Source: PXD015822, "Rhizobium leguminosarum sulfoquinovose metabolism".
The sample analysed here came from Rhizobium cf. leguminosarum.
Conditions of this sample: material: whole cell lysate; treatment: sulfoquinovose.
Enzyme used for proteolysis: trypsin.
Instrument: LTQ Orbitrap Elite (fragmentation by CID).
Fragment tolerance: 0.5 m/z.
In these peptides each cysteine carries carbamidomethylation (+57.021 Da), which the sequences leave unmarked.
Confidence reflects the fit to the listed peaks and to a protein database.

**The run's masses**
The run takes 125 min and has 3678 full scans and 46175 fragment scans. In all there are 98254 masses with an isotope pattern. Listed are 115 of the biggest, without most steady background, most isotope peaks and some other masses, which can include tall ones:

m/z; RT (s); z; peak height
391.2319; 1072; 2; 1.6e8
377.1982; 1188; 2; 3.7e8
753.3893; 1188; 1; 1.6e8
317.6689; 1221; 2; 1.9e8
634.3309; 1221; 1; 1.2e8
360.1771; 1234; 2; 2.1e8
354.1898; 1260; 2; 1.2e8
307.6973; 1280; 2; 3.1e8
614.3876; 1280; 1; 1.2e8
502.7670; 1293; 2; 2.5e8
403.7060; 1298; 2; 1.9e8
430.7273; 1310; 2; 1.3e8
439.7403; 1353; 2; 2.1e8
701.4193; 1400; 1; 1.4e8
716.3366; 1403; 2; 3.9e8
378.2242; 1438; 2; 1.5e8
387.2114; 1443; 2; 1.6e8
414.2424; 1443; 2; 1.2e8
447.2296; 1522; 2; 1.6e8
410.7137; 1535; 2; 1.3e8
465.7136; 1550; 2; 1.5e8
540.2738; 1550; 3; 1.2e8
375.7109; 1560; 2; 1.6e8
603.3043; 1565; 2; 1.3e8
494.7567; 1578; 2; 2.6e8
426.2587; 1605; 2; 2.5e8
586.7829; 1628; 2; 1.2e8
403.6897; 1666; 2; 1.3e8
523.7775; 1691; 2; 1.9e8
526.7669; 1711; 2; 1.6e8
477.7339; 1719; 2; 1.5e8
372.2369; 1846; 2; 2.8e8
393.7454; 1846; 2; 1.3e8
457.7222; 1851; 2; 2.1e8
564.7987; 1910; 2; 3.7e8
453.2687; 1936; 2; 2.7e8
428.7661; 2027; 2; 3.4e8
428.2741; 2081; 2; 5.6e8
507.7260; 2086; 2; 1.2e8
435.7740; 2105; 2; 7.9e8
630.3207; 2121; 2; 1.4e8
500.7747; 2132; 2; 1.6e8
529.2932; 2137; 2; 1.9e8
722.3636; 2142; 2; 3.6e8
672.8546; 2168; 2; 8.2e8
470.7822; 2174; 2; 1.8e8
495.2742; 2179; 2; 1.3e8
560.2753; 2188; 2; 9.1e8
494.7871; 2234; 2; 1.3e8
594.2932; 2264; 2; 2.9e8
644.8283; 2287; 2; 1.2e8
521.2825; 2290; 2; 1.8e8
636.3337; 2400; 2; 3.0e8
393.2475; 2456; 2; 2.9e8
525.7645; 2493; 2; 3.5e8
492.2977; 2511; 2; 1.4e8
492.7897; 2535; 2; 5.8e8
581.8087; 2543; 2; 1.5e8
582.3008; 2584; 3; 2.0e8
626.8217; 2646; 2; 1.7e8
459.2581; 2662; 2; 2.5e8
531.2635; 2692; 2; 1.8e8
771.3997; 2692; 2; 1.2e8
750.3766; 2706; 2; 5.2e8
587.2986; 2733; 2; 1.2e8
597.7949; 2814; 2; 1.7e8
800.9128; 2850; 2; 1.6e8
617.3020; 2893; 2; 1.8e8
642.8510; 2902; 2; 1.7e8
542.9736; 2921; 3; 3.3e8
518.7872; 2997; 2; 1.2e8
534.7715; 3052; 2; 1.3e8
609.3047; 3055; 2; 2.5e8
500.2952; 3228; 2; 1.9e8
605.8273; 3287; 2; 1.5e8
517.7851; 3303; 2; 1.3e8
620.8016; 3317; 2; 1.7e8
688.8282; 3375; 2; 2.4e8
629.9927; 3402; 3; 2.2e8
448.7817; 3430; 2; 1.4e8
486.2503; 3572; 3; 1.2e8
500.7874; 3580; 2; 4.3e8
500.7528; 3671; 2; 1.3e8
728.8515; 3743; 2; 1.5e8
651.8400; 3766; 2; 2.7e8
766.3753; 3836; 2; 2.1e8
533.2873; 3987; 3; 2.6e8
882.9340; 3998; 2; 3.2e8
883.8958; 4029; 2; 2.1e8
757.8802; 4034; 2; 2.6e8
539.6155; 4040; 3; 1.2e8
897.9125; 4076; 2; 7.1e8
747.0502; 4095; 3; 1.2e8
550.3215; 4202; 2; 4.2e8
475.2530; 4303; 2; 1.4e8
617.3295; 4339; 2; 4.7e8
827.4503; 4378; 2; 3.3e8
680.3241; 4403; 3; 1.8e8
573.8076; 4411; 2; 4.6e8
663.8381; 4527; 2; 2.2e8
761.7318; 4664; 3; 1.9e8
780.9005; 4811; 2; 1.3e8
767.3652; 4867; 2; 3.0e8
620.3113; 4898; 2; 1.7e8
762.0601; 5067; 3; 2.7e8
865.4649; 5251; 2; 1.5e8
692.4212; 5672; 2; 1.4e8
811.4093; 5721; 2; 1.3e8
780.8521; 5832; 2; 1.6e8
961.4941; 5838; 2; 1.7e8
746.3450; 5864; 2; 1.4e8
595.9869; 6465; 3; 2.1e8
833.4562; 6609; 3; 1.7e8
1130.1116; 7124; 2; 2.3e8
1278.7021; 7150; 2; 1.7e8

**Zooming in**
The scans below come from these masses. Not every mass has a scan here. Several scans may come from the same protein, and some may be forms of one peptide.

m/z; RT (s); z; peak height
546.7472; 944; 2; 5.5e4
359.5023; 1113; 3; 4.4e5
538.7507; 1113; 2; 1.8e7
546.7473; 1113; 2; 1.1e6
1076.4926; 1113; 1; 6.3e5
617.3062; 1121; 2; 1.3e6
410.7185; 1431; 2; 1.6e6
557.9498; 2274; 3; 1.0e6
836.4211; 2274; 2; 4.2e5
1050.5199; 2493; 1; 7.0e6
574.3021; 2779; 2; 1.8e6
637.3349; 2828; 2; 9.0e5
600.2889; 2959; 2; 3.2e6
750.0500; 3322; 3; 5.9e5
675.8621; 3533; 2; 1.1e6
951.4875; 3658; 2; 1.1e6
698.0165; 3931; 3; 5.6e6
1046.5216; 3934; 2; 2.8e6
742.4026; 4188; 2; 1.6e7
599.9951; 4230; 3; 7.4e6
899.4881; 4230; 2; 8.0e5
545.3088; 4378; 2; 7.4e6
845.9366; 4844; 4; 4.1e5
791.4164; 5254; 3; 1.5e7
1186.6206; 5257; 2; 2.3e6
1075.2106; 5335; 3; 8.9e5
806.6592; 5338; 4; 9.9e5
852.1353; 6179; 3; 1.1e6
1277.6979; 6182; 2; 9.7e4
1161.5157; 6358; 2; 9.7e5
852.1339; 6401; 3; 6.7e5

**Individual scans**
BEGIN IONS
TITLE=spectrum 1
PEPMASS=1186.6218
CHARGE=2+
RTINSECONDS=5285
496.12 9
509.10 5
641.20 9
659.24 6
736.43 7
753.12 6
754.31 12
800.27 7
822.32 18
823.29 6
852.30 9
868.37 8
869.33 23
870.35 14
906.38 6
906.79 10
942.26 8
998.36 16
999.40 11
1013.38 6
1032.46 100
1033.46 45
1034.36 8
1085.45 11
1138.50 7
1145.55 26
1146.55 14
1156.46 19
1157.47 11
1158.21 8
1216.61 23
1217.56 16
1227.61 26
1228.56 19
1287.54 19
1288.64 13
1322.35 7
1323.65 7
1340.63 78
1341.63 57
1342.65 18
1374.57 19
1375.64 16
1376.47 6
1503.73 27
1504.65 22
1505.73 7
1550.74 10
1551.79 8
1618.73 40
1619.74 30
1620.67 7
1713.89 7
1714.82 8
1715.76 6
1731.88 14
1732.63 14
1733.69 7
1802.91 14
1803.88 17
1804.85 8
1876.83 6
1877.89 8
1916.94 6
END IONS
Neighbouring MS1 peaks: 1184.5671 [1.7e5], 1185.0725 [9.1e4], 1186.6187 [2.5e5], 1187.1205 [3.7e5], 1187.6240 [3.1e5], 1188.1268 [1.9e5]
Candidate: KAEQLALDESAALPIYYYVSK
Certainty: 99%
Source protein: Peptide ABC transporter substrate-binding protein (GR204_08155, A0A6P0B459, Rhizobium leguminosarum)
Fragment assignments: y4 = 496.12; b6 = 641.20; y5 = 659.24; b7-H2O = 736.43; b7 = 754.31; y6 = 822.32; y6 13C = 823.29; b8-NH3 = 852.30; b8 = 869.33; b8 13C = 870.35; b9 = 998.36; b9 13C = 999.40; y8 = 1032.46; y8 13C = 1033.46; b10 = 1085.45; b11-H2O = 1138.50; y9 = 1145.55; y9 13C = 1146.55; b11 = 1156.46; b11 13C = 1157.47; y10 = 1216.61; y10 13C = 1217.56; b12 = 1227.61; b12 13C = 1228.56; y11 = 1287.54; y11 13C = 1288.64; b13-NH3 = 1323.65; b13 = 1340.63; b13 13C = 1341.63; y12 = 1374.57; y12 13C = 1375.64; y13 = 1503.73; y13 13C = 1504.65; b15 = 1550.74; b15 13C = 1551.79; y14 = 1618.73; y14 13C = 1619.74; y15 = 1731.88; y16 = 1802.91; y16 13C = 1803.88; b17 = 1876.83; b17 13C = 1877.89

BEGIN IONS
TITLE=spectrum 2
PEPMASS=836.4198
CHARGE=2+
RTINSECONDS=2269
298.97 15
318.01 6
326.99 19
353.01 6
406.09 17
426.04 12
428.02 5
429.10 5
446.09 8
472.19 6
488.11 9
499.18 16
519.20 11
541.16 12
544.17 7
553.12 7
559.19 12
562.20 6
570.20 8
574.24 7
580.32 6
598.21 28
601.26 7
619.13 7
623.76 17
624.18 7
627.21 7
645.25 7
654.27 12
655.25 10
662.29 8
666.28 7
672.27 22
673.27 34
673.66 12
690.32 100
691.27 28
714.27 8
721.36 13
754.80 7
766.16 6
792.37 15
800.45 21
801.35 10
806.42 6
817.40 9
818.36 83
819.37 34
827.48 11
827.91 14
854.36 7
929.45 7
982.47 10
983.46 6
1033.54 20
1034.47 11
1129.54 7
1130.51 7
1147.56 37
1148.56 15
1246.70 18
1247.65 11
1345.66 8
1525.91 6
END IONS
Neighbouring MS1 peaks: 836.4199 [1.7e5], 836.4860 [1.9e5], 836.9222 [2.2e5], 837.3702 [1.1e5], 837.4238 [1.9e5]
Candidate: YYVVNSQKPPFSDK
Certainty: 99%
Source protein: Peptide ABC transporter substrate-binding protein (GR204_08155, A0A6P0B459, Rhizobium leguminosarum)
Fragment assignments: a2 = 298.97; b2 = 326.99; b3 = 426.04; y10²⁺ = 574.24; y11²⁺ = 623.76; b11²⁺ = 662.29; y6-H2O = 672.27; y12²⁺ = 673.66; y6 = 690.32; y6 13C = 691.27; y7-H2O = 800.45; y7-H2O 13C = 801.35; y7 = 818.36; y7 13C = 819.37; prec-H2O²⁺ = 827.48; b7 = 854.36; y8-NH3 = 929.45; b8 = 982.47; b8 13C = 983.46; y9 = 1033.54; y9 13C = 1034.47; y10-H2O = 1129.54; y10 = 1147.56; y10 13C = 1148.56; y11 = 1246.70; y11 13C = 1247.65; y12 = 1345.66; b13 = 1525.91

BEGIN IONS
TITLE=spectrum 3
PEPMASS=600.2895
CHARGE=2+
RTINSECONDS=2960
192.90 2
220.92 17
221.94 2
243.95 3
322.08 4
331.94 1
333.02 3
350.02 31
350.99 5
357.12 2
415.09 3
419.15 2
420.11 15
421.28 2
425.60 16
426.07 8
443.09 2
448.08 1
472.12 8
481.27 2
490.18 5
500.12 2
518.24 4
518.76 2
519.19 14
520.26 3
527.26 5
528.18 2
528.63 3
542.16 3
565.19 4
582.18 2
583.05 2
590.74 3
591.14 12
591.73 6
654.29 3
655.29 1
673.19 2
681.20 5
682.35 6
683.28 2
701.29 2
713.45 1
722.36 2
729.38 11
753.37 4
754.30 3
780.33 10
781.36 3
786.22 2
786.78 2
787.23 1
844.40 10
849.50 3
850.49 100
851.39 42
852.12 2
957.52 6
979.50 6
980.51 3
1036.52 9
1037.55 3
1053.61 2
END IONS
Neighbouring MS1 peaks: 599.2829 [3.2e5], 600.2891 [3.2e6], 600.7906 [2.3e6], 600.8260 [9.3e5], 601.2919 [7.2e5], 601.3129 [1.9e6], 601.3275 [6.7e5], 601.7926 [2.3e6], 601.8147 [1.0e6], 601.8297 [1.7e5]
Candidate: YGEPAYVSWK
Certainty: 99%
Source protein: Peptide ABC transporter substrate-binding protein (GR204_08155, A0A6P0B459, Rhizobium leguminosarum)
Fragment assignments: b2 = 220.92; a3 = 322.08; b3 = 350.02; b3 13C = 350.99; y3 = 420.11; y3 13C = 421.28; y7²⁺ = 425.60; b5 = 518.24; y9²⁺ = 518.76; y4 = 519.19; y4 13C = 520.26; prec-H2O²⁺ = 591.14; b6 = 681.20; y5 = 682.35; y5 13C = 683.28; y6 = 753.37; b7 = 780.33; b7 13C = 781.36; b8-H2O = 849.50; y7 = 850.49; y7 13C = 851.39; y8 = 979.50; y8 13C = 980.51; y9 = 1036.52; y9 13C = 1037.55

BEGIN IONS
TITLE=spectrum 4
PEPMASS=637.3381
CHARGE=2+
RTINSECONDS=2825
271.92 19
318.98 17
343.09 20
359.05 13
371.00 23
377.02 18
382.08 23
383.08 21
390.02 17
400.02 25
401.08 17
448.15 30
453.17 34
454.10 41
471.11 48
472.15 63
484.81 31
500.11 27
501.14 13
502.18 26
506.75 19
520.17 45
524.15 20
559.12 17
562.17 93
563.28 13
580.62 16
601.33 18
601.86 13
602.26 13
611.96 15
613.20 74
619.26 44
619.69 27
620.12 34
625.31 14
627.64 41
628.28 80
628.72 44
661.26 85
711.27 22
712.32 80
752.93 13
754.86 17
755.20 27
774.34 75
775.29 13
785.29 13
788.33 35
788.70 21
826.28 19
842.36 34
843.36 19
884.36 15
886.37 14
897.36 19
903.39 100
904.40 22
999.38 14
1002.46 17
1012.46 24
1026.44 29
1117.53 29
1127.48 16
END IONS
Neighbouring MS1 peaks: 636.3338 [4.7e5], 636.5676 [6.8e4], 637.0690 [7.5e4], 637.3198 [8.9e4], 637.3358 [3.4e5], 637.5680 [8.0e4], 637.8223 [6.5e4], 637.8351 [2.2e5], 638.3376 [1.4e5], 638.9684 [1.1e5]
Candidate: GVDVELVNAETK
Certainty: 90%
Source protein: Peptide ABC transporter substrate-binding protein (GR204_08155, A0A6P0B459, Rhizobium leguminosarum)
Fragment assignments: b3 = 271.92; a4 = 343.09; b4 = 371.00; y3 = 377.02; y4 = 448.15; a5 = 472.15; b5 = 500.11; y5 = 562.17; y5 13C = 563.28; b6 = 613.20; prec-H2O²⁺ = 628.28; y6 = 661.26; b7 = 712.32; y7 = 774.34; y7 13C = 775.29; b8 = 826.28; y8-NH3 = 886.37; b9 = 897.36; y8 = 903.39; y8 13C = 904.40; y9 = 1002.46; b10 = 1026.44; y10 = 1117.53; b11 = 1127.48

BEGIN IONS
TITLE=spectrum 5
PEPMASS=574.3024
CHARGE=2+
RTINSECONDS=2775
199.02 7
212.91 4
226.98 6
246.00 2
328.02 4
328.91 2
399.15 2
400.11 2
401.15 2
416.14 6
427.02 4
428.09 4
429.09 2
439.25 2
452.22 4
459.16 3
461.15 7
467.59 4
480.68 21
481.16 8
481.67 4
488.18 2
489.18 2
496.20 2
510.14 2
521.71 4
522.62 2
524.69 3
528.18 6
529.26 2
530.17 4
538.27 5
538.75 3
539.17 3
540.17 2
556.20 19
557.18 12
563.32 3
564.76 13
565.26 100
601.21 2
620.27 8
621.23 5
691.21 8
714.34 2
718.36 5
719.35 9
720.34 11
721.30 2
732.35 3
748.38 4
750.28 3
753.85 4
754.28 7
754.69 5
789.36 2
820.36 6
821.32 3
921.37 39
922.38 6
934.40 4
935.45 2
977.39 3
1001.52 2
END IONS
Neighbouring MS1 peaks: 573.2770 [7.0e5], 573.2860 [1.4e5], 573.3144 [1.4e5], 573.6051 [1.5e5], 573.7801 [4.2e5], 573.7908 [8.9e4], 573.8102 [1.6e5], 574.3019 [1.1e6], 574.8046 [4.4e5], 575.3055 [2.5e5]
Candidate: LLTEAGFGPDK
Certainty: 99%
Source protein: Peptide ABC transporter substrate-binding protein (GR204_08155, A0A6P0B459, Rhizobium leguminosarum)
Fragment assignments: a2 = 199.02; y4-NH3 = 399.15; y4 = 416.14; b4-H2O = 439.25; y9²⁺ = 461.15; b5-H2O = 510.14; b5 = 528.18; b5 13C = 529.26; prec-H2O²⁺ = 565.26; y6 = 620.27; y7 = 691.21; b7-H2O = 714.34; b7 = 732.35; b8 = 789.36; y8 = 820.36; y8 13C = 821.32; y9 = 921.37; y9 13C = 922.38; b10 = 1001.52

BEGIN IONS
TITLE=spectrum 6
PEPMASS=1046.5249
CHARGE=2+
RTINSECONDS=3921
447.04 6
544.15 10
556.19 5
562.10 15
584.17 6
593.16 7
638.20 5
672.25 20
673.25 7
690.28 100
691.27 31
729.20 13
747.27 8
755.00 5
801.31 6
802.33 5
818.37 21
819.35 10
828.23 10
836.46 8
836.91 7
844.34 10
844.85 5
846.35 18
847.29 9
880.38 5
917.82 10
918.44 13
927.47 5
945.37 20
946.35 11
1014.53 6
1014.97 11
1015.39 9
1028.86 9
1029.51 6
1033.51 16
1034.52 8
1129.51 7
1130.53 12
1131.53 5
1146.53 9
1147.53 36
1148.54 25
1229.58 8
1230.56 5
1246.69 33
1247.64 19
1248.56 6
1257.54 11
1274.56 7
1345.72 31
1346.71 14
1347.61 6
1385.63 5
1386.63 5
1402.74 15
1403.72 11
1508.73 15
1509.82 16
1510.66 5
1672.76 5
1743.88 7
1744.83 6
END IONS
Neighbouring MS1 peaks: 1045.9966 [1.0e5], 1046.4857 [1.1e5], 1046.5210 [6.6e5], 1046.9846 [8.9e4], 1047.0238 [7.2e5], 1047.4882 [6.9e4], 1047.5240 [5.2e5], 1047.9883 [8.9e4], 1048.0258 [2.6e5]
Relative to scan 2, the neutral mass is about 420.21 Da heavier. Shared peaks include that scan's y6, y7, y9, y10, y11 and y12. Shifted by that mass: scan 2's b2 to 747.27 (b6 here), b3 to 846.35 (b7 here), b7 to 1274.56 (b11 here), b8 to 1402.74 (b12 here).
Candidate: SGLYYYVVNSQKPPFSDK
Certainty: 99%
Source protein: Peptide ABC transporter substrate-binding protein (GR204_08155, A0A6P0B459, Rhizobium leguminosarum)
Fragment assignments: a5 = 556.19; b5 = 584.17; y5 = 593.16; y6-H2O = 672.25; y6 = 690.28; y6 13C = 691.27; b6-H2O = 729.20; b6 = 747.27; y13²⁺ = 755.00; y7-NH3 = 801.31; y7 = 818.37; y7 13C = 819.35; b7-H2O = 828.23; y14²⁺ = 836.46; b7 = 846.35; b7 13C = 847.29; y15²⁺ = 918.44; b8-H2O = 927.47; b8 = 945.37; y9-H2O = 1015.39; y9 = 1033.51; y9 13C = 1034.52; y10-NH3 = 1130.53; y10-NH3 13C = 1131.53; b10 = 1146.53; y10 = 1147.53; y10 13C = 1148.54; y11-NH3 = 1229.58; y11-NH3 13C = 1230.56; y11 = 1246.69; y11 13C = 1247.64; b11-NH3 = 1257.54; b11 = 1274.56; y12 = 1345.72; y12 13C = 1346.71; b12-NH3 = 1385.63; b12-NH3 13C = 1386.63; b12 = 1402.74; b12 13C = 1403.72; y13 = 1508.73; y13 13C = 1509.82; b15 = 1743.88; b15 13C = 1744.83

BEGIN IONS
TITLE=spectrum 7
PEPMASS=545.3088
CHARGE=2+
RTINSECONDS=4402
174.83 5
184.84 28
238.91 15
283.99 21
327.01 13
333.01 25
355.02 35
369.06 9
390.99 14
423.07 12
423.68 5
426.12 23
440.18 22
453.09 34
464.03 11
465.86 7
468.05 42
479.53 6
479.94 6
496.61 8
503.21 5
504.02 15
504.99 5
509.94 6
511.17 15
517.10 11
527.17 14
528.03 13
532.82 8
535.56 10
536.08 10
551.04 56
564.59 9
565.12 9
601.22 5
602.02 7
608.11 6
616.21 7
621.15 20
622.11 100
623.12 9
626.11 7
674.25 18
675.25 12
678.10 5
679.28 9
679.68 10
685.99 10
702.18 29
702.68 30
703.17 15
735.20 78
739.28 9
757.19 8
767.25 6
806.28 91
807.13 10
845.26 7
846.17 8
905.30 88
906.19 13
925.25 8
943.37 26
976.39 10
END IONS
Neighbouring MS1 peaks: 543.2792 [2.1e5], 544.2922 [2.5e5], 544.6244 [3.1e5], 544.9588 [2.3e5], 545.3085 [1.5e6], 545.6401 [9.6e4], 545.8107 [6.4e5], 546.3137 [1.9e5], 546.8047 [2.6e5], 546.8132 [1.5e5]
Candidate: IAVAIASMWK
Certainty: 99%
Source protein: Peptide ABC transporter substrate-binding protein (GR204_08155, A0A6P0B459, Rhizobium leguminosarum)
Fragment assignments: b2 = 184.84; b3 = 283.99; a4 = 327.01; y2 = 333.01; b4 = 355.02; a5 = 440.18; y8²⁺ = 453.09; y3 = 464.03; b5 = 468.05; a6 = 511.17; prec-H2O²⁺ = 536.08; y4 = 551.04; b7-H2O = 608.11; y5 = 622.11; y5 13C = 623.12; b7 = 626.11; y6 = 735.20; b8-H2O = 739.28; b8 = 757.19; y7 = 806.28; y7 13C = 807.13; y8 = 905.30; y8 13C = 906.19; b9-H2O = 925.25; b9 = 943.37; y9 = 976.39

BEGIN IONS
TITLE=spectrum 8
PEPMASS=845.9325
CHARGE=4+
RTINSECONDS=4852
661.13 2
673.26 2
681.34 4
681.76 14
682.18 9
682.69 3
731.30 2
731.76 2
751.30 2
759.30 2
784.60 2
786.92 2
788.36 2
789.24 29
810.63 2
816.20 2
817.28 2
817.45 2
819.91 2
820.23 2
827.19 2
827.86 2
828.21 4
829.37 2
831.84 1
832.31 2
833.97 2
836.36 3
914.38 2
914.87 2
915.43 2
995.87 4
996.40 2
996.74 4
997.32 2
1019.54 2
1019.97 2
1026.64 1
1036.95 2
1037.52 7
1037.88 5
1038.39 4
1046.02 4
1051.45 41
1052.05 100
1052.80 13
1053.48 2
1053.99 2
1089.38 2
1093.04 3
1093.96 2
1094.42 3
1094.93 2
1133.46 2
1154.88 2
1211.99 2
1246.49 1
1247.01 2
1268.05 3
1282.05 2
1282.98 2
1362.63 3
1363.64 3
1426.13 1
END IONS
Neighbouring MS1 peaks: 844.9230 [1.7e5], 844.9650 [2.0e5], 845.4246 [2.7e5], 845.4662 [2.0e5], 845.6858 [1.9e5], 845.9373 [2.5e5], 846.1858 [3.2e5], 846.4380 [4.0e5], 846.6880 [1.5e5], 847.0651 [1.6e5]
Candidate: N(+0.98)LPGQAHVAPFSGLYYYVVNSQKPPFSDKR
Certainty: 30%
Alternatives: NLPGQAHVAPFSGLYYYVVNSQKPPFSDKR at M+1 (confidence 20%); NLPGQAHVAPFSGLYYYVVN(+0.98)SQKPPFSDKR (confidence 10%); NLPGQ(+0.98)AHVAPFSGLYYYVVNSQKPPFSDKR (confidence 10%); something unlisted (confidence 30%)
Deamidation and a 13C precursor both add about 1 Da.
Source protein: Peptide ABC transporter substrate-binding protein (GR204_08155, A0A6P0B459, Rhizobium leguminosarum), if the peptide is right
Fragment assignments for the first candidate: y6-H2O = 731.30; y15²⁺ = 914.38; y28³⁺ = 1051.45; y17²⁺ = 1052.80; b23²⁺ = 1268.05

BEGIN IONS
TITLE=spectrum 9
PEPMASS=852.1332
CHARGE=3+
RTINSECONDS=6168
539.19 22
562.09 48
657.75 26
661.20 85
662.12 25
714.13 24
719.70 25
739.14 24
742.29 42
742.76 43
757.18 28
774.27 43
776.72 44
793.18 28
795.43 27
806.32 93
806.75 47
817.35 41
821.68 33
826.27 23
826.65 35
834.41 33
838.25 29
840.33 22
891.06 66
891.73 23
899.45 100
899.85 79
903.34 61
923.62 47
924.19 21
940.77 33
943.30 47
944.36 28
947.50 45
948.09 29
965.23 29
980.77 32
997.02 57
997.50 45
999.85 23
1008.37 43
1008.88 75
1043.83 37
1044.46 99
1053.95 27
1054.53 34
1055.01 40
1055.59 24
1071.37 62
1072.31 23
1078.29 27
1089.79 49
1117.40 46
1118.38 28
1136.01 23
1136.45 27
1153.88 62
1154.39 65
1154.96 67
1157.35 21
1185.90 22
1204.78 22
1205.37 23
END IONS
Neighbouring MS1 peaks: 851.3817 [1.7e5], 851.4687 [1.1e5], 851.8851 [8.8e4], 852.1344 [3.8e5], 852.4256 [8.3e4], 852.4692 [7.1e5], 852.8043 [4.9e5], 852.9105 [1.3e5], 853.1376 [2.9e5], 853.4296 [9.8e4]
Against scan 4, the neutral mass is about 1280.72 Da heavier. Recurring here: that scan's y5, y6, y7, y8 and y10.
Candidate: IAVAIASMWKPLGVDVELVNAETK
Certainty: 99%
Source protein: Peptide ABC transporter substrate-binding protein (GR204_08155, A0A6P0B459, Rhizobium leguminosarum)
Fragment assignments: b6 = 539.19; y5 = 562.09; y6 = 661.20; y6 13C = 662.12; y14²⁺ = 742.76; b8 = 757.18; y7 = 774.27; b15²⁺ = 776.72; y15²⁺ = 806.32; b16²⁺ = 826.65; b17²⁺ = 891.06; y16²⁺ = 899.45; y8 = 903.34; b9 = 943.30; b9 13C = 944.36; b18²⁺ = 947.50; y17²⁺ = 965.23; b19²⁺ = 997.02; y18²⁺ = 1008.88; y19²⁺ = 1044.46; b20²⁺ = 1053.95; b10 = 1071.37; b10 13C = 1072.31; b21²⁺ = 1089.79; y10 = 1117.40; y10 13C = 1118.38; y21²⁺ = 1136.45; b22²⁺ = 1153.88; y22²⁺ = 1185.90; b23²⁺ = 1204.78

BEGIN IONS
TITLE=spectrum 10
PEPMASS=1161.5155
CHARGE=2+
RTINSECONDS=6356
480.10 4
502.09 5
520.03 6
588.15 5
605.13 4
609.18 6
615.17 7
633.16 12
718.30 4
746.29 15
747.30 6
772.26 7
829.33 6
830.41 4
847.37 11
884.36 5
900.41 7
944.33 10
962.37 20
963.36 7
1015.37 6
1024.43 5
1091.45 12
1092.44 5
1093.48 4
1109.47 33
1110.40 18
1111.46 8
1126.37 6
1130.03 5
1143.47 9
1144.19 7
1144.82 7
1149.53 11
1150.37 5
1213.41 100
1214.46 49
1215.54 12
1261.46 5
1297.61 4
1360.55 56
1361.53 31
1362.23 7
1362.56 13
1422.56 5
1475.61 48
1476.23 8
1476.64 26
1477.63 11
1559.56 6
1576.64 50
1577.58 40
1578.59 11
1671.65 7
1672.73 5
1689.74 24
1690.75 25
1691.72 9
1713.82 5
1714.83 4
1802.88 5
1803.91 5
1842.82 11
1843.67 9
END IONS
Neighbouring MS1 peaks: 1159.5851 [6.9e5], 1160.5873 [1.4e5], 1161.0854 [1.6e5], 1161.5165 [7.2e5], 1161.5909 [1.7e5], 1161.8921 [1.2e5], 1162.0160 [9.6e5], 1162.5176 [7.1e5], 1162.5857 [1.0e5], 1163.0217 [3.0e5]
Candidate: AGEFDILTDFPTDQYEWM(+15.99)K
Certainty: 98%
Source protein: Peptide ABC transporter substrate-binding protein (GR204_08155, A0A6P0B459, Rhizobium leguminosarum)
Fragment assignments: y3 = 480.10; b5-H2O = 502.09; b5 = 520.03; y4 = 609.18; b6-H2O = 615.17; b6 = 633.16; a7 = 718.30; b7 = 746.29; b7 13C = 747.30; y5 = 772.26; b8-H2O = 829.33; b8 = 847.37; y6 = 900.41; b9-H2O = 944.33; b9 = 962.37; b9 13C = 963.36; y7 = 1015.37; b10-H2O = 1091.45; b10-H2O 13C = 1092.44; b10 = 1109.47; b10 13C = 1110.40; y9 = 1213.41; y9 13C = 1214.46; y10 = 1360.55; y10 13C = 1361.53; b13 = 1422.56; y11 = 1475.61; y12-NH3 = 1559.56; y12 = 1576.64; y12 13C = 1577.58; y13-H2O = 1671.65; y13 = 1689.74; y13 13C = 1690.75; b15 = 1713.82; b15 13C = 1714.83; y14 = 1802.88; y14 13C = 1803.91; b16 = 1842.82; b16 13C = 1843.67

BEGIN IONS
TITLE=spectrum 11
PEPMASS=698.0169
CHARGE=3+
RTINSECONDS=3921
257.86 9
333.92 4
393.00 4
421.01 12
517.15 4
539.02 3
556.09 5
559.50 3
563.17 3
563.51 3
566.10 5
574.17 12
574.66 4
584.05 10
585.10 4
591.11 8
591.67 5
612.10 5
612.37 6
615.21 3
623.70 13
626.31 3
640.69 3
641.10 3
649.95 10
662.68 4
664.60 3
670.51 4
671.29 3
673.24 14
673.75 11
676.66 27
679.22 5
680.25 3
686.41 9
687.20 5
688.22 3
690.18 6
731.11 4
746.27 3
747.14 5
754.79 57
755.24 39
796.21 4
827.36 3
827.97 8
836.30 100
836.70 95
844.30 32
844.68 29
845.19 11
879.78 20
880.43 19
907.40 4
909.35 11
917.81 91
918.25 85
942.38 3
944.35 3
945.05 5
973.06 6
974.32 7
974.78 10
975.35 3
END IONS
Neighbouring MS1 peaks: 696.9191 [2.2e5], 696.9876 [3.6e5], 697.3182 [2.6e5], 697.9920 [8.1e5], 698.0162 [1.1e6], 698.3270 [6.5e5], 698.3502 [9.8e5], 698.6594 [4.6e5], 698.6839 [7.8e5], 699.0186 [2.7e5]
The same neutral mass as scan 6, in a different charge state and at about the same time. Recurring here: that scan's b5, b6, y6, y13²⁺ and y14²⁺.
Candidate: SGLYYYVVNSQKPPFSDK
Certainty: 99%
Source protein: Peptide ABC transporter substrate-binding protein (GR204_08155, A0A6P0B459, Rhizobium leguminosarum)
Fragment assignments: b3 = 257.86; b4 = 421.01; y9²⁺ = 517.15; y10²⁺ or b10²⁺ = 574.17; b5 = 584.05; b5 13C = 585.10; y11²⁺ = 623.70; y16³⁺ = 649.95; y12²⁺ = 673.75; y6 = 690.18; b6 = 747.14; y13²⁺ = 754.79; y14²⁺ = 836.30; y15-NH3²⁺ or y15-H2O²⁺ = 909.35; y15²⁺ = 917.81; y16²⁺ = 974.78

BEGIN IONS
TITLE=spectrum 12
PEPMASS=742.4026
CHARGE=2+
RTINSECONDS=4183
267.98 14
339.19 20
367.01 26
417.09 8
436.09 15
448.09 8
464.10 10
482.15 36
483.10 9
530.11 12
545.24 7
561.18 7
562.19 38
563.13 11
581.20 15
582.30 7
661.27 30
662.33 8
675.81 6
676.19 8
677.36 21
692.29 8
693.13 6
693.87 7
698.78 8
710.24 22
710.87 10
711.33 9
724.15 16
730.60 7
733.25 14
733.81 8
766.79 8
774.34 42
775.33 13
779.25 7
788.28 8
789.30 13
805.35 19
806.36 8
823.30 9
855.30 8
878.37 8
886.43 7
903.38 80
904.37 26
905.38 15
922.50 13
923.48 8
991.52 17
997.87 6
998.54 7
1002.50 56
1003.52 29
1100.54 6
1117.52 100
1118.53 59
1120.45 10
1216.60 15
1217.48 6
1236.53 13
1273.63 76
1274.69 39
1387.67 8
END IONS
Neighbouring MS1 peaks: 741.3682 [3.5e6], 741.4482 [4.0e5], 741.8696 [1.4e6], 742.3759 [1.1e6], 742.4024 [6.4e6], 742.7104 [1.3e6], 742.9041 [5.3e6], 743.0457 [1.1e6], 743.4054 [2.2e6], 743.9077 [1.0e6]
Relative to scan 4, the neutral mass is about 210.13 Da heavier. The peaks in common include that scan's y4, y5, y6, y7, y8, y9 and y10. Moved by the same mass: scan 4's b3 to 482.15 (b5 here), b4 to 581.20 (b6 here), b5 to 710.24 (b7 here), b6 to 823.30 (b8 here), b7 to 922.50 (b9 here).
Candidate: PLGVDVELVNAETK
Certainty: 99%
Source protein: Peptide ABC transporter substrate-binding protein (GR204_08155, A0A6P0B459, Rhizobium leguminosarum)
Fragment assignments: b3 = 267.98; a4 = 339.19; b4 = 367.01; y4 = 448.09; b5-H2O = 464.10; b5 = 482.15; b5 13C = 483.10; y5-NH3 = 545.24; y5 = 562.19; y5 13C = 563.13; b6 = 581.20; b6 13C = 582.30; y6 = 661.27; y6 13C = 662.33; b7-H2O = 692.29; y13²⁺ = 693.87; b7 = 710.24; prec-H2O²⁺ = 733.25; y7 = 774.34; y7 13C = 775.33; b8-H2O = 805.35; b8-H2O 13C = 806.36; b8 = 823.30; y8-NH3 = 886.43; y8 = 903.38; b9 = 922.50; b9 13C = 923.48; y9 = 1002.50; y9 13C = 1003.52; y10-NH3 = 1100.54; y10 = 1117.52; y10 13C = 1118.53; y11 = 1216.60; y11 13C = 1217.48; b12 = 1236.53; y12 = 1273.63; y12 13C = 1274.69

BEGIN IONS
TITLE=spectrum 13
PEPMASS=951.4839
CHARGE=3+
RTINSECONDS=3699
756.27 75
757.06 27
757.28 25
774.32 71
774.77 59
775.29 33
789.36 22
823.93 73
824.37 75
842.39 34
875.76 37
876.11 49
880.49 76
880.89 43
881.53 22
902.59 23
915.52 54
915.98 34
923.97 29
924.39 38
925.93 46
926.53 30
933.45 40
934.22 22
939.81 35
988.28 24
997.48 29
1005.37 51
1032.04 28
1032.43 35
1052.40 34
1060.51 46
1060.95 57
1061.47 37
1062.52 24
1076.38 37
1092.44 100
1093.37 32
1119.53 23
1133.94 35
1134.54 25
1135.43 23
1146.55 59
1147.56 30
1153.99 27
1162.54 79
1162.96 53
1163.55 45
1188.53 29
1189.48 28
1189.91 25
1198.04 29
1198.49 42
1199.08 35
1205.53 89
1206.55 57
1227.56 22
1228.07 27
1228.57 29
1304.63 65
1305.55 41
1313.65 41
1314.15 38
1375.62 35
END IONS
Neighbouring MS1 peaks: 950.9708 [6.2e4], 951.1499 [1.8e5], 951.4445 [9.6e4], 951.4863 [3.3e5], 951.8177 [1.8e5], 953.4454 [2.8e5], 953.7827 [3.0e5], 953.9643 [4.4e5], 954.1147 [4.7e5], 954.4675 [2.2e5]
Candidate: LLTEAGFGPDKPLHAVLSYNTNDNHK at M+1
Certainty: 98%
Source protein: Peptide ABC transporter substrate-binding protein (GR204_08155, A0A6P0B459, Rhizobium leguminosarum)
Fragment assignments: b15²⁺ = 774.32; b8 = 789.36; b16²⁺ = 823.93; y7 = 842.39; b17²⁺ = 880.49; b25³⁺ = 902.59; b18²⁺ = 923.97; y16²⁺ = 925.93; y8 = 1005.37; y18²⁺ = 1032.43; y19²⁺ = 1060.95; y9 = 1092.44; y9 13C = 1093.37; y20²⁺ = 1133.94; y21²⁺ = 1162.54; y10-NH3 = 1188.53; y22²⁺ = 1198.04; y10 = 1205.53; y10 13C = 1206.55; b23²⁺ = 1228.07; y11 = 1304.63; y11 13C = 1305.55; y12 = 1375.62

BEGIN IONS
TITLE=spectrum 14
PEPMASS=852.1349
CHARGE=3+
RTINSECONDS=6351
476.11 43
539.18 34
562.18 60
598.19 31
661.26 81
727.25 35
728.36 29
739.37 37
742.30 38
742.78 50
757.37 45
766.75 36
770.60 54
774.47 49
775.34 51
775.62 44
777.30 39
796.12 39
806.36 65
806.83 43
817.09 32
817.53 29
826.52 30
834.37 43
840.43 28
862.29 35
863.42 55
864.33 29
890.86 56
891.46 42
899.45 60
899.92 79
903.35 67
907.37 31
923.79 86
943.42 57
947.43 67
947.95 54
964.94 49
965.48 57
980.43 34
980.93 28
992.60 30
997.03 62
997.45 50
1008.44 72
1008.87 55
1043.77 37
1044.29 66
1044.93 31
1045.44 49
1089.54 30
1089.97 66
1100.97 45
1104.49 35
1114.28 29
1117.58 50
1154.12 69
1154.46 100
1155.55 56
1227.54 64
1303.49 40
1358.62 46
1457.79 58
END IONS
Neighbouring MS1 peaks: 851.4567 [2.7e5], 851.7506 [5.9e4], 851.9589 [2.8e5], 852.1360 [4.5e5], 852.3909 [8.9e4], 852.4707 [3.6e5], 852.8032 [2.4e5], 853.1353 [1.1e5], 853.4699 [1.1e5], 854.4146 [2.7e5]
Same precursor as scan 9, but 3 min later. The peaks in common include that scan's y8, y10, y14²⁺, y15²⁺, y16²⁺, y17²⁺, y18²⁺ and y19²⁺.
Candidate: IAVAIASMWKPLGVDVELVNAETK
Certainty: 99%
Source protein: Peptide ABC transporter substrate-binding protein (GR204_08155, A0A6P0B459, Rhizobium leguminosarum)
Fragment assignments: b6 = 539.18; y5 = 562.18; y6 = 661.26; y14²⁺ = 742.78; b8 = 757.37; y7 = 774.47; b15²⁺ = 777.30; y15²⁺ = 806.36; b16-H2O²⁺ = 817.53; b16²⁺ = 826.52; b17²⁺ = 890.86; y16²⁺ = 899.92; y8 = 903.35; b9 = 943.42; b18²⁺ = 947.43; y17²⁺ = 964.94; b19²⁺ = 997.03; y18²⁺ = 1008.44; y19²⁺ = 1044.29; b21²⁺ = 1089.97; y20²⁺ = 1100.97; y10 = 1117.58; b22²⁺ = 1154.46

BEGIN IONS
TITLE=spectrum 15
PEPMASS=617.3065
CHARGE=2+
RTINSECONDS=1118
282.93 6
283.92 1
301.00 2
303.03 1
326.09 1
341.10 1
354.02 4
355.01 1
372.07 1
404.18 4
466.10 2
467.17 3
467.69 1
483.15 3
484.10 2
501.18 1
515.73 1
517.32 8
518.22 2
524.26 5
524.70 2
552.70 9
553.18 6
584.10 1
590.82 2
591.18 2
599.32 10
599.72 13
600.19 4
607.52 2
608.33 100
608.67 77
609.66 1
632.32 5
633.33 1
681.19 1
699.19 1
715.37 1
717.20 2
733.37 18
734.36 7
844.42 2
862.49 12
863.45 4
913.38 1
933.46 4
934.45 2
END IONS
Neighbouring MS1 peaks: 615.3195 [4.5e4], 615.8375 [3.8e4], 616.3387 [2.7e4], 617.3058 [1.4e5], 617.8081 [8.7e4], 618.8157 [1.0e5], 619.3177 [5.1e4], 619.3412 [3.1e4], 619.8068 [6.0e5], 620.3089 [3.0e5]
Candidate: EGNAETDLTKR
Certainty: 99%
Source protein: Peptide ABC transporter substrate-binding protein (GR204_08155, A0A6P0B459, Rhizobium leguminosarum)
Fragment assignments: b3-H2O = 282.93; b4-H2O = 354.02; y3 = 404.18; y8²⁺ = 467.17; b5-H2O = 483.15; y4 = 517.32; y4 13C = 518.22; y9²⁺ = 524.26; y10²⁺ = 552.70; prec-H2O²⁺ = 608.33; y5 = 632.32; y5 13C = 633.33; y6 = 733.37; y6 13C = 734.36; y7 = 862.49; y7 13C = 863.45; y8 = 933.46; y8 13C = 934.45

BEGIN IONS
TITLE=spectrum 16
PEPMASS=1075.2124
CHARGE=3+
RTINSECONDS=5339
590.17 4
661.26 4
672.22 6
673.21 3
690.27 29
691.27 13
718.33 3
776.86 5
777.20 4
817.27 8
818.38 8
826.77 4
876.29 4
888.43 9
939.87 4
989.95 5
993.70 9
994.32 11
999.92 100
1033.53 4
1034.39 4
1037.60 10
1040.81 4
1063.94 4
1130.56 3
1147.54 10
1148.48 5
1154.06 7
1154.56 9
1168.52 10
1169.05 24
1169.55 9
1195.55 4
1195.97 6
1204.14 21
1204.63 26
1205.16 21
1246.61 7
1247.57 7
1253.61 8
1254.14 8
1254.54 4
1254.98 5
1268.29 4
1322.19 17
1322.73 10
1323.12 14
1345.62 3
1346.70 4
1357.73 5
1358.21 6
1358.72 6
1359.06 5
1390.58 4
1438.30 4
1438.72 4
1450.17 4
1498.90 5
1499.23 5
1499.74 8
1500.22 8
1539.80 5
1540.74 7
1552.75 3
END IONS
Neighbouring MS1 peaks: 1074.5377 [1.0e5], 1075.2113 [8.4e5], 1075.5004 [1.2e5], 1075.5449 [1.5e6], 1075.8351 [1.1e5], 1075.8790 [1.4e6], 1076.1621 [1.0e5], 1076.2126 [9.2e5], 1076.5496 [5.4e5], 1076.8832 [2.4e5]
Against scan 6, this peptide measures about 1131.58 Da heavier. The peaks in common include scan 6's y6, y9, y10, y11 and y12.
Candidate: NLPGQAHVAPFSGLYYYVVNSQKPPFSDK
Certainty: 99%
Source protein: Peptide ABC transporter substrate-binding protein (GR204_08155, A0A6P0B459, Rhizobium leguminosarum)
Fragment assignments: y6 = 690.27; y6 13C = 691.27; b7 = 718.33; b15²⁺ = 776.86; b8 = 817.27; b9 = 888.43; b17²⁺ = 939.87; y27³⁺ = 999.92; y9 = 1033.53; y18-H2O²⁺ or y28³⁺ = 1037.60; y10 = 1147.54; y10 13C = 1148.48; y20²⁺ = 1169.05; y11 = 1246.61; y11 13C = 1247.57; y22²⁺ = 1253.61; y23²⁺ = 1322.19; y12 = 1345.62; y24²⁺ = 1357.73; b26²⁺ = 1438.30; y26²⁺ = 1450.17; y27²⁺ = 1498.90; b15 = 1552.75

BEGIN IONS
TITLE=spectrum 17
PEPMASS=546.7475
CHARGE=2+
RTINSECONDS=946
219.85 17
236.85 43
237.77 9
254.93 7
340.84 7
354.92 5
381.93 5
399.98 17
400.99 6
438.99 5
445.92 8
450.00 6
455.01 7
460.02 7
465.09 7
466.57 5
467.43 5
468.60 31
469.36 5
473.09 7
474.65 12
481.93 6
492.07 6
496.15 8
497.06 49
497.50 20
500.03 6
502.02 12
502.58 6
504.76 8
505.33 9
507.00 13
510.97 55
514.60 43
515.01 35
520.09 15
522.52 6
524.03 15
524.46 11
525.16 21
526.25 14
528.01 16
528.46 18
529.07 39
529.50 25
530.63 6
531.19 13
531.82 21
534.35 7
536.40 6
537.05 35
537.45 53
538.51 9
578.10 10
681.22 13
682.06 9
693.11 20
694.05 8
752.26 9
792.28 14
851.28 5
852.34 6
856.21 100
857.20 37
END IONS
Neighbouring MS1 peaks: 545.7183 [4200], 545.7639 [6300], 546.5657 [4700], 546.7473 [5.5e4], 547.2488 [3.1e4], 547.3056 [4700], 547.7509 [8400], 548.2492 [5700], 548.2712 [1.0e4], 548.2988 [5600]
Candidate: VHYDQM(+15.99)QR
Certainty: 98%
Source protein: Peptide ABC transporter substrate-binding protein (GR204_08155, A0A6P0B459, Rhizobium leguminosarum)
Fragment assignments: b2 = 236.85; b3-H2O = 381.93; b3 = 399.98; b3 13C = 400.99; y3 = 450.00; y7²⁺ or b4-H2O = 497.06; b4 = 515.01; prec-H2O²⁺ = 537.45; y4 = 578.10; y5 = 693.11; y5 13C = 694.05; y6 = 856.21; y6 13C = 857.20

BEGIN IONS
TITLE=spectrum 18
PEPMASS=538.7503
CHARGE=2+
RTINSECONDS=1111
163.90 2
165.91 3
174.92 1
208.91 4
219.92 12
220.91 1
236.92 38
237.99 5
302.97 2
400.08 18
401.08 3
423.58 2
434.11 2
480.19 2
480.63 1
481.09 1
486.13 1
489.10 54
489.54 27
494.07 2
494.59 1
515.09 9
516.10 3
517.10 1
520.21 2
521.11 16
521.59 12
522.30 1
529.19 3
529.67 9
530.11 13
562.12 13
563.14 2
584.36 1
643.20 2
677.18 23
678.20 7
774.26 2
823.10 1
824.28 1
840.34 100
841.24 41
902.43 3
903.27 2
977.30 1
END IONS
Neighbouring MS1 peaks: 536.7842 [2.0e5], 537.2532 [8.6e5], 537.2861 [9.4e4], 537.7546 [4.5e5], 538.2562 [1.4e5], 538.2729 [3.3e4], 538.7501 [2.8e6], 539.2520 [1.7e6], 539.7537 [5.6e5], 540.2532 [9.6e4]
Relative to scan 17, the neutral mass is about 15.99 Da lighter. Shared peaks include scan 17's b2, b3 and b4. Moved by the same mass: that scan's y3 to 434.11, y4 to 562.12, y5 to 677.18, y6 to 840.34.
Candidate: VHYDQMQR
Certainty: 99%
Source protein: Peptide ABC transporter substrate-binding protein (GR204_08155, A0A6P0B459, Rhizobium leguminosarum)
Fragment assignments: a2 = 208.91; b2 = 236.92; b3 = 400.08; b3 13C = 401.08; y3 = 434.11; y7²⁺ = 489.10; b4 = 515.09; b4 13C = 516.10; prec-H2O²⁺ = 529.67; y4 = 562.12; y4 13C = 563.14; b5 = 643.20; y5 = 677.18; y5 13C = 678.20; b6 = 774.26; y6 = 840.34; y6 13C = 841.24; b7 = 902.43; b7 13C = 903.27

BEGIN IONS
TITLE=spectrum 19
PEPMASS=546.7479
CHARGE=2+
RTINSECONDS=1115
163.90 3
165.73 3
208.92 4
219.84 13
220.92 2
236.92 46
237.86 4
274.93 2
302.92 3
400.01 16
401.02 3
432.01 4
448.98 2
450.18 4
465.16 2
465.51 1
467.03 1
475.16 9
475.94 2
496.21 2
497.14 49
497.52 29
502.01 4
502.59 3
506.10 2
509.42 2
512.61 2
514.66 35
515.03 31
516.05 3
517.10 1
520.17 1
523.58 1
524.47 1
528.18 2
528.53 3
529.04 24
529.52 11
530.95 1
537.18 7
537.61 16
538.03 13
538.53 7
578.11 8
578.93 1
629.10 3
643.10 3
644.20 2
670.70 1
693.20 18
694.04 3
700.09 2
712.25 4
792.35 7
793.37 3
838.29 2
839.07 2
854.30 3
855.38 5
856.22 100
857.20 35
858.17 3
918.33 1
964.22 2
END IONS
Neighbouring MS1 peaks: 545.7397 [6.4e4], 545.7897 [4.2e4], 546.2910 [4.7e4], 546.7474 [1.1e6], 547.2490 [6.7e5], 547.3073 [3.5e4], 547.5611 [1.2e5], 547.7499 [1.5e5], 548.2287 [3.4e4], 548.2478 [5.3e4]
Same precursor as scan 17, but 3 min later. Shared peaks include that scan's b2, b3, b4, y3, y4, y5 and y6.
Candidate: VHYDQM(+15.99)QR
Certainty: 99%
Source protein: Peptide ABC transporter substrate-binding protein (GR204_08155, A0A6P0B459, Rhizobium leguminosarum)
Fragment assignments: a2 = 208.92; b2 = 236.92; y2 = 302.92; b3 = 400.01; b3 13C = 401.02; y3-H2O = 432.01; y3 = 450.18; y7²⁺ = 497.14; b4 = 515.03; b4 13C = 516.05; prec-H2O²⁺ = 537.61; y4 = 578.11; y4 13C = 578.93; b5 = 643.10; y5 = 693.20; y5 13C = 694.04; y6 = 856.22; y6 13C = 857.20

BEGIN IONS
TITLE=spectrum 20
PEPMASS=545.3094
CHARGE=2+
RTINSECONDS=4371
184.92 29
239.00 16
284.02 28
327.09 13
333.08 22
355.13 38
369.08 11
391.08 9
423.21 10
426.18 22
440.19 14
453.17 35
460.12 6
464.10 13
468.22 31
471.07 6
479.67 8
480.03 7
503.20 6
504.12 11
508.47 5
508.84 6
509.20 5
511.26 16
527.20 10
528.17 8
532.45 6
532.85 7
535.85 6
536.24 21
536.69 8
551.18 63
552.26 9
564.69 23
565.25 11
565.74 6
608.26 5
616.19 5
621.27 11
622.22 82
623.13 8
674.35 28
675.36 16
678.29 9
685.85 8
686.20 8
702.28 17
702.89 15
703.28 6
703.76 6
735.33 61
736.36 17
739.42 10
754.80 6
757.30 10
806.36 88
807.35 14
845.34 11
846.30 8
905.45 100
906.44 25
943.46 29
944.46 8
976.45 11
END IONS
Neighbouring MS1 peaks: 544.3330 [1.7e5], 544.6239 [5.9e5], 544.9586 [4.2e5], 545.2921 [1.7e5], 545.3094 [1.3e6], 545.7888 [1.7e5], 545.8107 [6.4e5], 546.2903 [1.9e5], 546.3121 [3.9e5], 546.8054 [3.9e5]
Same precursor as scan 7. The peaks in common include that scan's y3, y4, y5, y6, y7, y8, y8²⁺ and y9.
Candidate: IAVAIASMWK
Certainty: 99%
Source protein: Peptide ABC transporter substrate-binding protein (GR204_08155, A0A6P0B459, Rhizobium leguminosarum)
Fragment assignments: b2 = 184.92; b3 = 284.02; a4 = 327.09; y2 = 333.08; b4 = 355.13; y8²⁺ = 453.17; y3 = 464.10; b5 = 468.22; y9-H2O²⁺ = 479.67; a6 = 511.26; prec-H2O²⁺ = 536.24; y4 = 551.18; y4 13C = 552.26; b7-H2O = 608.26; y5 = 622.22; y5 13C = 623.13; y6 = 735.33; y6 13C = 736.36; b8-H2O = 739.42; b8 = 757.30; y7 = 806.36; y7 13C = 807.35; y8 = 905.45; y8 13C = 906.44; b9 = 943.46; b9 13C = 944.46; y9 = 976.45

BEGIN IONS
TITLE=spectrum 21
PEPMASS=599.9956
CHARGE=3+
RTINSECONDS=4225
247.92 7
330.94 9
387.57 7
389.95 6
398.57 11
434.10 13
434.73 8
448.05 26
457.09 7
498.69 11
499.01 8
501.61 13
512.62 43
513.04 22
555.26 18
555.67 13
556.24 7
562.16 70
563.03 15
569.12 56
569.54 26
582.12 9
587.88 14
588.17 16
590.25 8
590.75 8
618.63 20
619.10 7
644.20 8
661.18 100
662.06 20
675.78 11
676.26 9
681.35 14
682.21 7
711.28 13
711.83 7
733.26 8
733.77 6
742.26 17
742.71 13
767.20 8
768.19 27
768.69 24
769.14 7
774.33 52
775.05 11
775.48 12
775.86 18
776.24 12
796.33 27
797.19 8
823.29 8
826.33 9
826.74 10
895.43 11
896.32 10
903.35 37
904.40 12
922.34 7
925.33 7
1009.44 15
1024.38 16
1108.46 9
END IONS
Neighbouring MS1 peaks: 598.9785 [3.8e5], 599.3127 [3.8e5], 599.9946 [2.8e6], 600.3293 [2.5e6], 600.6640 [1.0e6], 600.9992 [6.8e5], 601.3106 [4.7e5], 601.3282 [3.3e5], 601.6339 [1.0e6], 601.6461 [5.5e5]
Against scan 12, this peptide measures about 314.17 Da heavier. Shared peaks include that scan's y5, y6, y7 and y8. Moved by the same mass: that scan's b3 to 582.12 (b5 here), b4 to 681.35 (b6 here), b5 to 796.33 (b7 here), b6 to 895.43 (b8 here), b7 to 1024.38 (b9 here).
Candidate: WKPLGVDVELVNAETK
Certainty: 99%
Source protein: Peptide ABC transporter substrate-binding protein (GR204_08155, A0A6P0B459, Rhizobium leguminosarum)
Fragment assignments: y2 = 247.92; y7²⁺ = 387.57; b7²⁺ = 398.57; y4 or b8²⁺ = 448.05; y9²⁺ = 501.61; b9²⁺ = 512.62; y5 = 562.16; y5 13C = 563.03; b10²⁺ = 569.12; b5 = 582.12; b11²⁺ = 618.63; y6-NH3 = 644.20; y6 = 661.18; y6 13C = 662.06; b12²⁺ = 675.78; b6 = 681.35; b6 13C = 682.21; b13²⁺ = 711.28; y14²⁺ = 742.26; y7 = 774.33; b14²⁺ = 775.86; b7 = 796.33; b7 13C = 797.19; b15²⁺ = 826.33; b8 = 895.43; y8 = 903.35; y8 13C = 904.40; b9 = 1024.38

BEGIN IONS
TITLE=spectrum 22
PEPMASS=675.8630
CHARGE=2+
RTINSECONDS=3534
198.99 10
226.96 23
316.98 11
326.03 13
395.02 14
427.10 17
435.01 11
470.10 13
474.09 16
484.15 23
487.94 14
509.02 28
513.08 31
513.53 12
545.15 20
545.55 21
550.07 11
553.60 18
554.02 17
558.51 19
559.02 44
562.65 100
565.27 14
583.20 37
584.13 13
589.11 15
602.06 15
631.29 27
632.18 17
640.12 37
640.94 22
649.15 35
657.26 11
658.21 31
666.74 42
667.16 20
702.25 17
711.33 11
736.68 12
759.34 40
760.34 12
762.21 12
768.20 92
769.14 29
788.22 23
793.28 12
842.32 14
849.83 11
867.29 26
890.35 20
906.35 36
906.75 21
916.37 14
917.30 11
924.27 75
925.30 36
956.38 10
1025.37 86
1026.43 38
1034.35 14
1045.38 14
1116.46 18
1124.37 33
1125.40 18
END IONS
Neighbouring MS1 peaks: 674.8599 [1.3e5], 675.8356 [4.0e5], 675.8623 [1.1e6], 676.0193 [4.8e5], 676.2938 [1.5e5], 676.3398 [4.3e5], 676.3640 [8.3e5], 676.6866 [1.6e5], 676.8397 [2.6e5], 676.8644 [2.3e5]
Candidate: LLVTGVQMNYGR
Certainty: 99%
Source protein: Peptide ABC transporter substrate-binding protein (GR204_08155, A0A6P0B459, Rhizobium leguminosarum)
Fragment assignments: a2 = 198.99; b2 = 226.96; b3 = 326.03; y3 = 395.02; b4 = 427.10; b5 = 484.15; y4 = 509.02; y9²⁺ = 513.08; y10²⁺ = 562.65; b6-H2O = 565.27; b6 = 583.20; b6 13C = 584.13; y5 = 640.12; prec-H2O²⁺ = 666.74; b7 = 711.33; y6 = 768.20; y6 13C = 769.14; b8 = 842.32; y7 = 867.29; y8 = 924.27; y8 13C = 925.30; b9 = 956.38; y9 = 1025.37; y9 13C = 1026.43; y10 = 1124.37; y10 13C = 1125.40

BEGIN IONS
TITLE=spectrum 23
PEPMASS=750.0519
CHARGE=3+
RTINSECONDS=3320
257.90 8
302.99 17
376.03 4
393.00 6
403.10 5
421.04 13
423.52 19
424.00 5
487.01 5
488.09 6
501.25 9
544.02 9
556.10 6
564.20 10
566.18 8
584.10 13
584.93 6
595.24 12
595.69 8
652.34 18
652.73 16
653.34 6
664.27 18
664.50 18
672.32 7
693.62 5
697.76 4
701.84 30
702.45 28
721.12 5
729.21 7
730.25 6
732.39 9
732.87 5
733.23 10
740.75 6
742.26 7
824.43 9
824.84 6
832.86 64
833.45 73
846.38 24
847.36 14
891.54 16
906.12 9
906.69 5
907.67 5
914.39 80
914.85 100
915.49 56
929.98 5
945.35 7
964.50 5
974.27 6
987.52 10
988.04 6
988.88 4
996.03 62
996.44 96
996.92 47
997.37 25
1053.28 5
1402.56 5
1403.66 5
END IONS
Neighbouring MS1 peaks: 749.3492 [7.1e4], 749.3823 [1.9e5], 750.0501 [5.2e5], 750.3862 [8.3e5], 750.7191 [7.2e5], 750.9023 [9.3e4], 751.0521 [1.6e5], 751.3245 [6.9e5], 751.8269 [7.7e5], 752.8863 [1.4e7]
Relative to scan 6, this peptide measures about 156.10 Da heavier. Recurring here: scan 6's b5 and b8. Shifted by that mass, divided by the ion's charge: that scan's y13²⁺ to 832.86 (y14²⁺ here), y14²⁺ to 914.85 (y15²⁺ here), y15²⁺ to 996.44 (y16²⁺ here).
Candidate: SGLYYYVVNSQKPPFSDKR
Certainty: 99%
Source protein: Peptide ABC transporter substrate-binding protein (GR204_08155, A0A6P0B459, Rhizobium leguminosarum)
Fragment assignments: b3 = 257.90; y2 = 302.99; b4-H2O = 403.10; b4 = 421.04; y7²⁺ or b7²⁺ = 423.52; y13³⁺ = 501.25; b5-H2O = 566.18; b5 = 584.10; b5 13C = 584.93; y10²⁺ = 595.24; y11²⁺ = 652.73; y16³⁺ = 664.27; y12²⁺ or b12²⁺ = 701.84; y18³⁺ = 721.12; b6-H2O = 729.21; y6-NH3 = 732.39; y14-NH3²⁺ or y14-H2O²⁺ = 824.43; y14²⁺ = 832.86; y7 or b7 = 846.38; y15²⁺ = 914.85; b8 = 945.35; b17-H2O²⁺ = 964.50; y16²⁺ = 996.44

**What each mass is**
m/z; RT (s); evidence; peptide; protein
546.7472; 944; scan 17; VHYDQM(+15.99)QR; Peptide ABC transporter substrate-binding protein (A0A6P0B459)
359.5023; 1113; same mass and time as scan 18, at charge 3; VHYDQMQR; Peptide ABC transporter substrate-binding protein (A0A6P0B459)
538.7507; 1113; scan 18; VHYDQMQR; Peptide ABC transporter substrate-binding protein (A0A6P0B459)
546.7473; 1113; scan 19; VHYDQM(+15.99)QR; Peptide ABC transporter substrate-binding protein (A0A6P0B459)
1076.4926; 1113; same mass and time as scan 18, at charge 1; VHYDQMQR; Peptide ABC transporter substrate-binding protein (A0A6P0B459)
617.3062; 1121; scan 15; EGNAETDLTKR; Peptide ABC transporter substrate-binding protein (A0A6P0B459)
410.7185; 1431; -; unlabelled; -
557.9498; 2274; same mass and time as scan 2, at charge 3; YYVVNSQKPPFSDK; Peptide ABC transporter substrate-binding protein (A0A6P0B459)
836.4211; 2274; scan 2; YYVVNSQKPPFSDK; Peptide ABC transporter substrate-binding protein (A0A6P0B459)
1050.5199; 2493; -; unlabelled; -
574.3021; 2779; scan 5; LLTEAGFGPDK; Peptide ABC transporter substrate-binding protein (A0A6P0B459)
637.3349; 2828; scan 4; GVDVELVNAETK; Peptide ABC transporter substrate-binding protein (A0A6P0B459)
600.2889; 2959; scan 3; YGEPAYVSWK; Peptide ABC transporter substrate-binding protein (A0A6P0B459)
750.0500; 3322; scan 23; SGLYYYVVNSQKPPFSDKR; Peptide ABC transporter substrate-binding protein (A0A6P0B459)
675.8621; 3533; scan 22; LLVTGVQMNYGR; Peptide ABC transporter substrate-binding protein (A0A6P0B459)
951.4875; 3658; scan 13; LLTEAGFGPDKPLHAVLSYNTNDNHK at M+1; Peptide ABC transporter substrate-binding protein (A0A6P0B459)
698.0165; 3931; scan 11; SGLYYYVVNSQKPPFSDK; Peptide ABC transporter substrate-binding protein (A0A6P0B459)
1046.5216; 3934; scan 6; SGLYYYVVNSQKPPFSDK; Peptide ABC transporter substrate-binding protein (A0A6P0B459)
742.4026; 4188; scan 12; PLGVDVELVNAETK; Peptide ABC transporter substrate-binding protein (A0A6P0B459)
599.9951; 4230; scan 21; WKPLGVDVELVNAETK; Peptide ABC transporter substrate-binding protein (A0A6P0B459)
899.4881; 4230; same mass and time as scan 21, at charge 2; WKPLGVDVELVNAETK; Peptide ABC transporter substrate-binding protein (A0A6P0B459)
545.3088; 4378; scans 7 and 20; IAVAIASMWK; Peptide ABC transporter substrate-binding protein (A0A6P0B459)
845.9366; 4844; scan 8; N(+0.98)LPGQAHVAPFSGLYYYVVNSQKPPFSDKR (only a guess); Peptide ABC transporter substrate-binding protein (A0A6P0B459), if the peptide is right
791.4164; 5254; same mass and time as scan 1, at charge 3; KAEQLALDESAALPIYYYVSK; Peptide ABC transporter substrate-binding protein (A0A6P0B459)
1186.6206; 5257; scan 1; KAEQLALDESAALPIYYYVSK; Peptide ABC transporter substrate-binding protein (A0A6P0B459)
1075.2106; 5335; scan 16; NLPGQAHVAPFSGLYYYVVNSQKPPFSDK; Peptide ABC transporter substrate-binding protein (A0A6P0B459)
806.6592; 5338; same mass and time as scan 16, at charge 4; NLPGQAHVAPFSGLYYYVVNSQKPPFSDK; Peptide ABC transporter substrate-binding protein (A0A6P0B459)
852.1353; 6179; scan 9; IAVAIASMWKPLGVDVELVNAETK; Peptide ABC transporter substrate-binding protein (A0A6P0B459)
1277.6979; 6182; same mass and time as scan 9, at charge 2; IAVAIASMWKPLGVDVELVNAETK; Peptide ABC transporter substrate-binding protein (A0A6P0B459)
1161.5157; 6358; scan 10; AGEFDILTDFPTDQYEWM(+15.99)K; Peptide ABC transporter substrate-binding protein (A0A6P0B459)
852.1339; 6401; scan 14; IAVAIASMWKPLGVDVELVNAETK; Peptide ABC transporter substrate-binding protein (A0A6P0B459)

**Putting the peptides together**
- Scans 1, 2, 3, 4, 5, 6, 7, 9, 10, 11, 12, 13, 14, 15, 16, 17, 18, 19, 20, 21, 22 and 23: 17 peptides of Peptide ABC transporter substrate-binding protein (GR204_08155, A0A6P0B459, Rhizobium leguminosarum). These scans cover residues 250-268, 270-299, 336-345, 359-384, 386-417, 440-451, 463-473 and 479-499 of its 526 residues. Scan 8 may belong here too.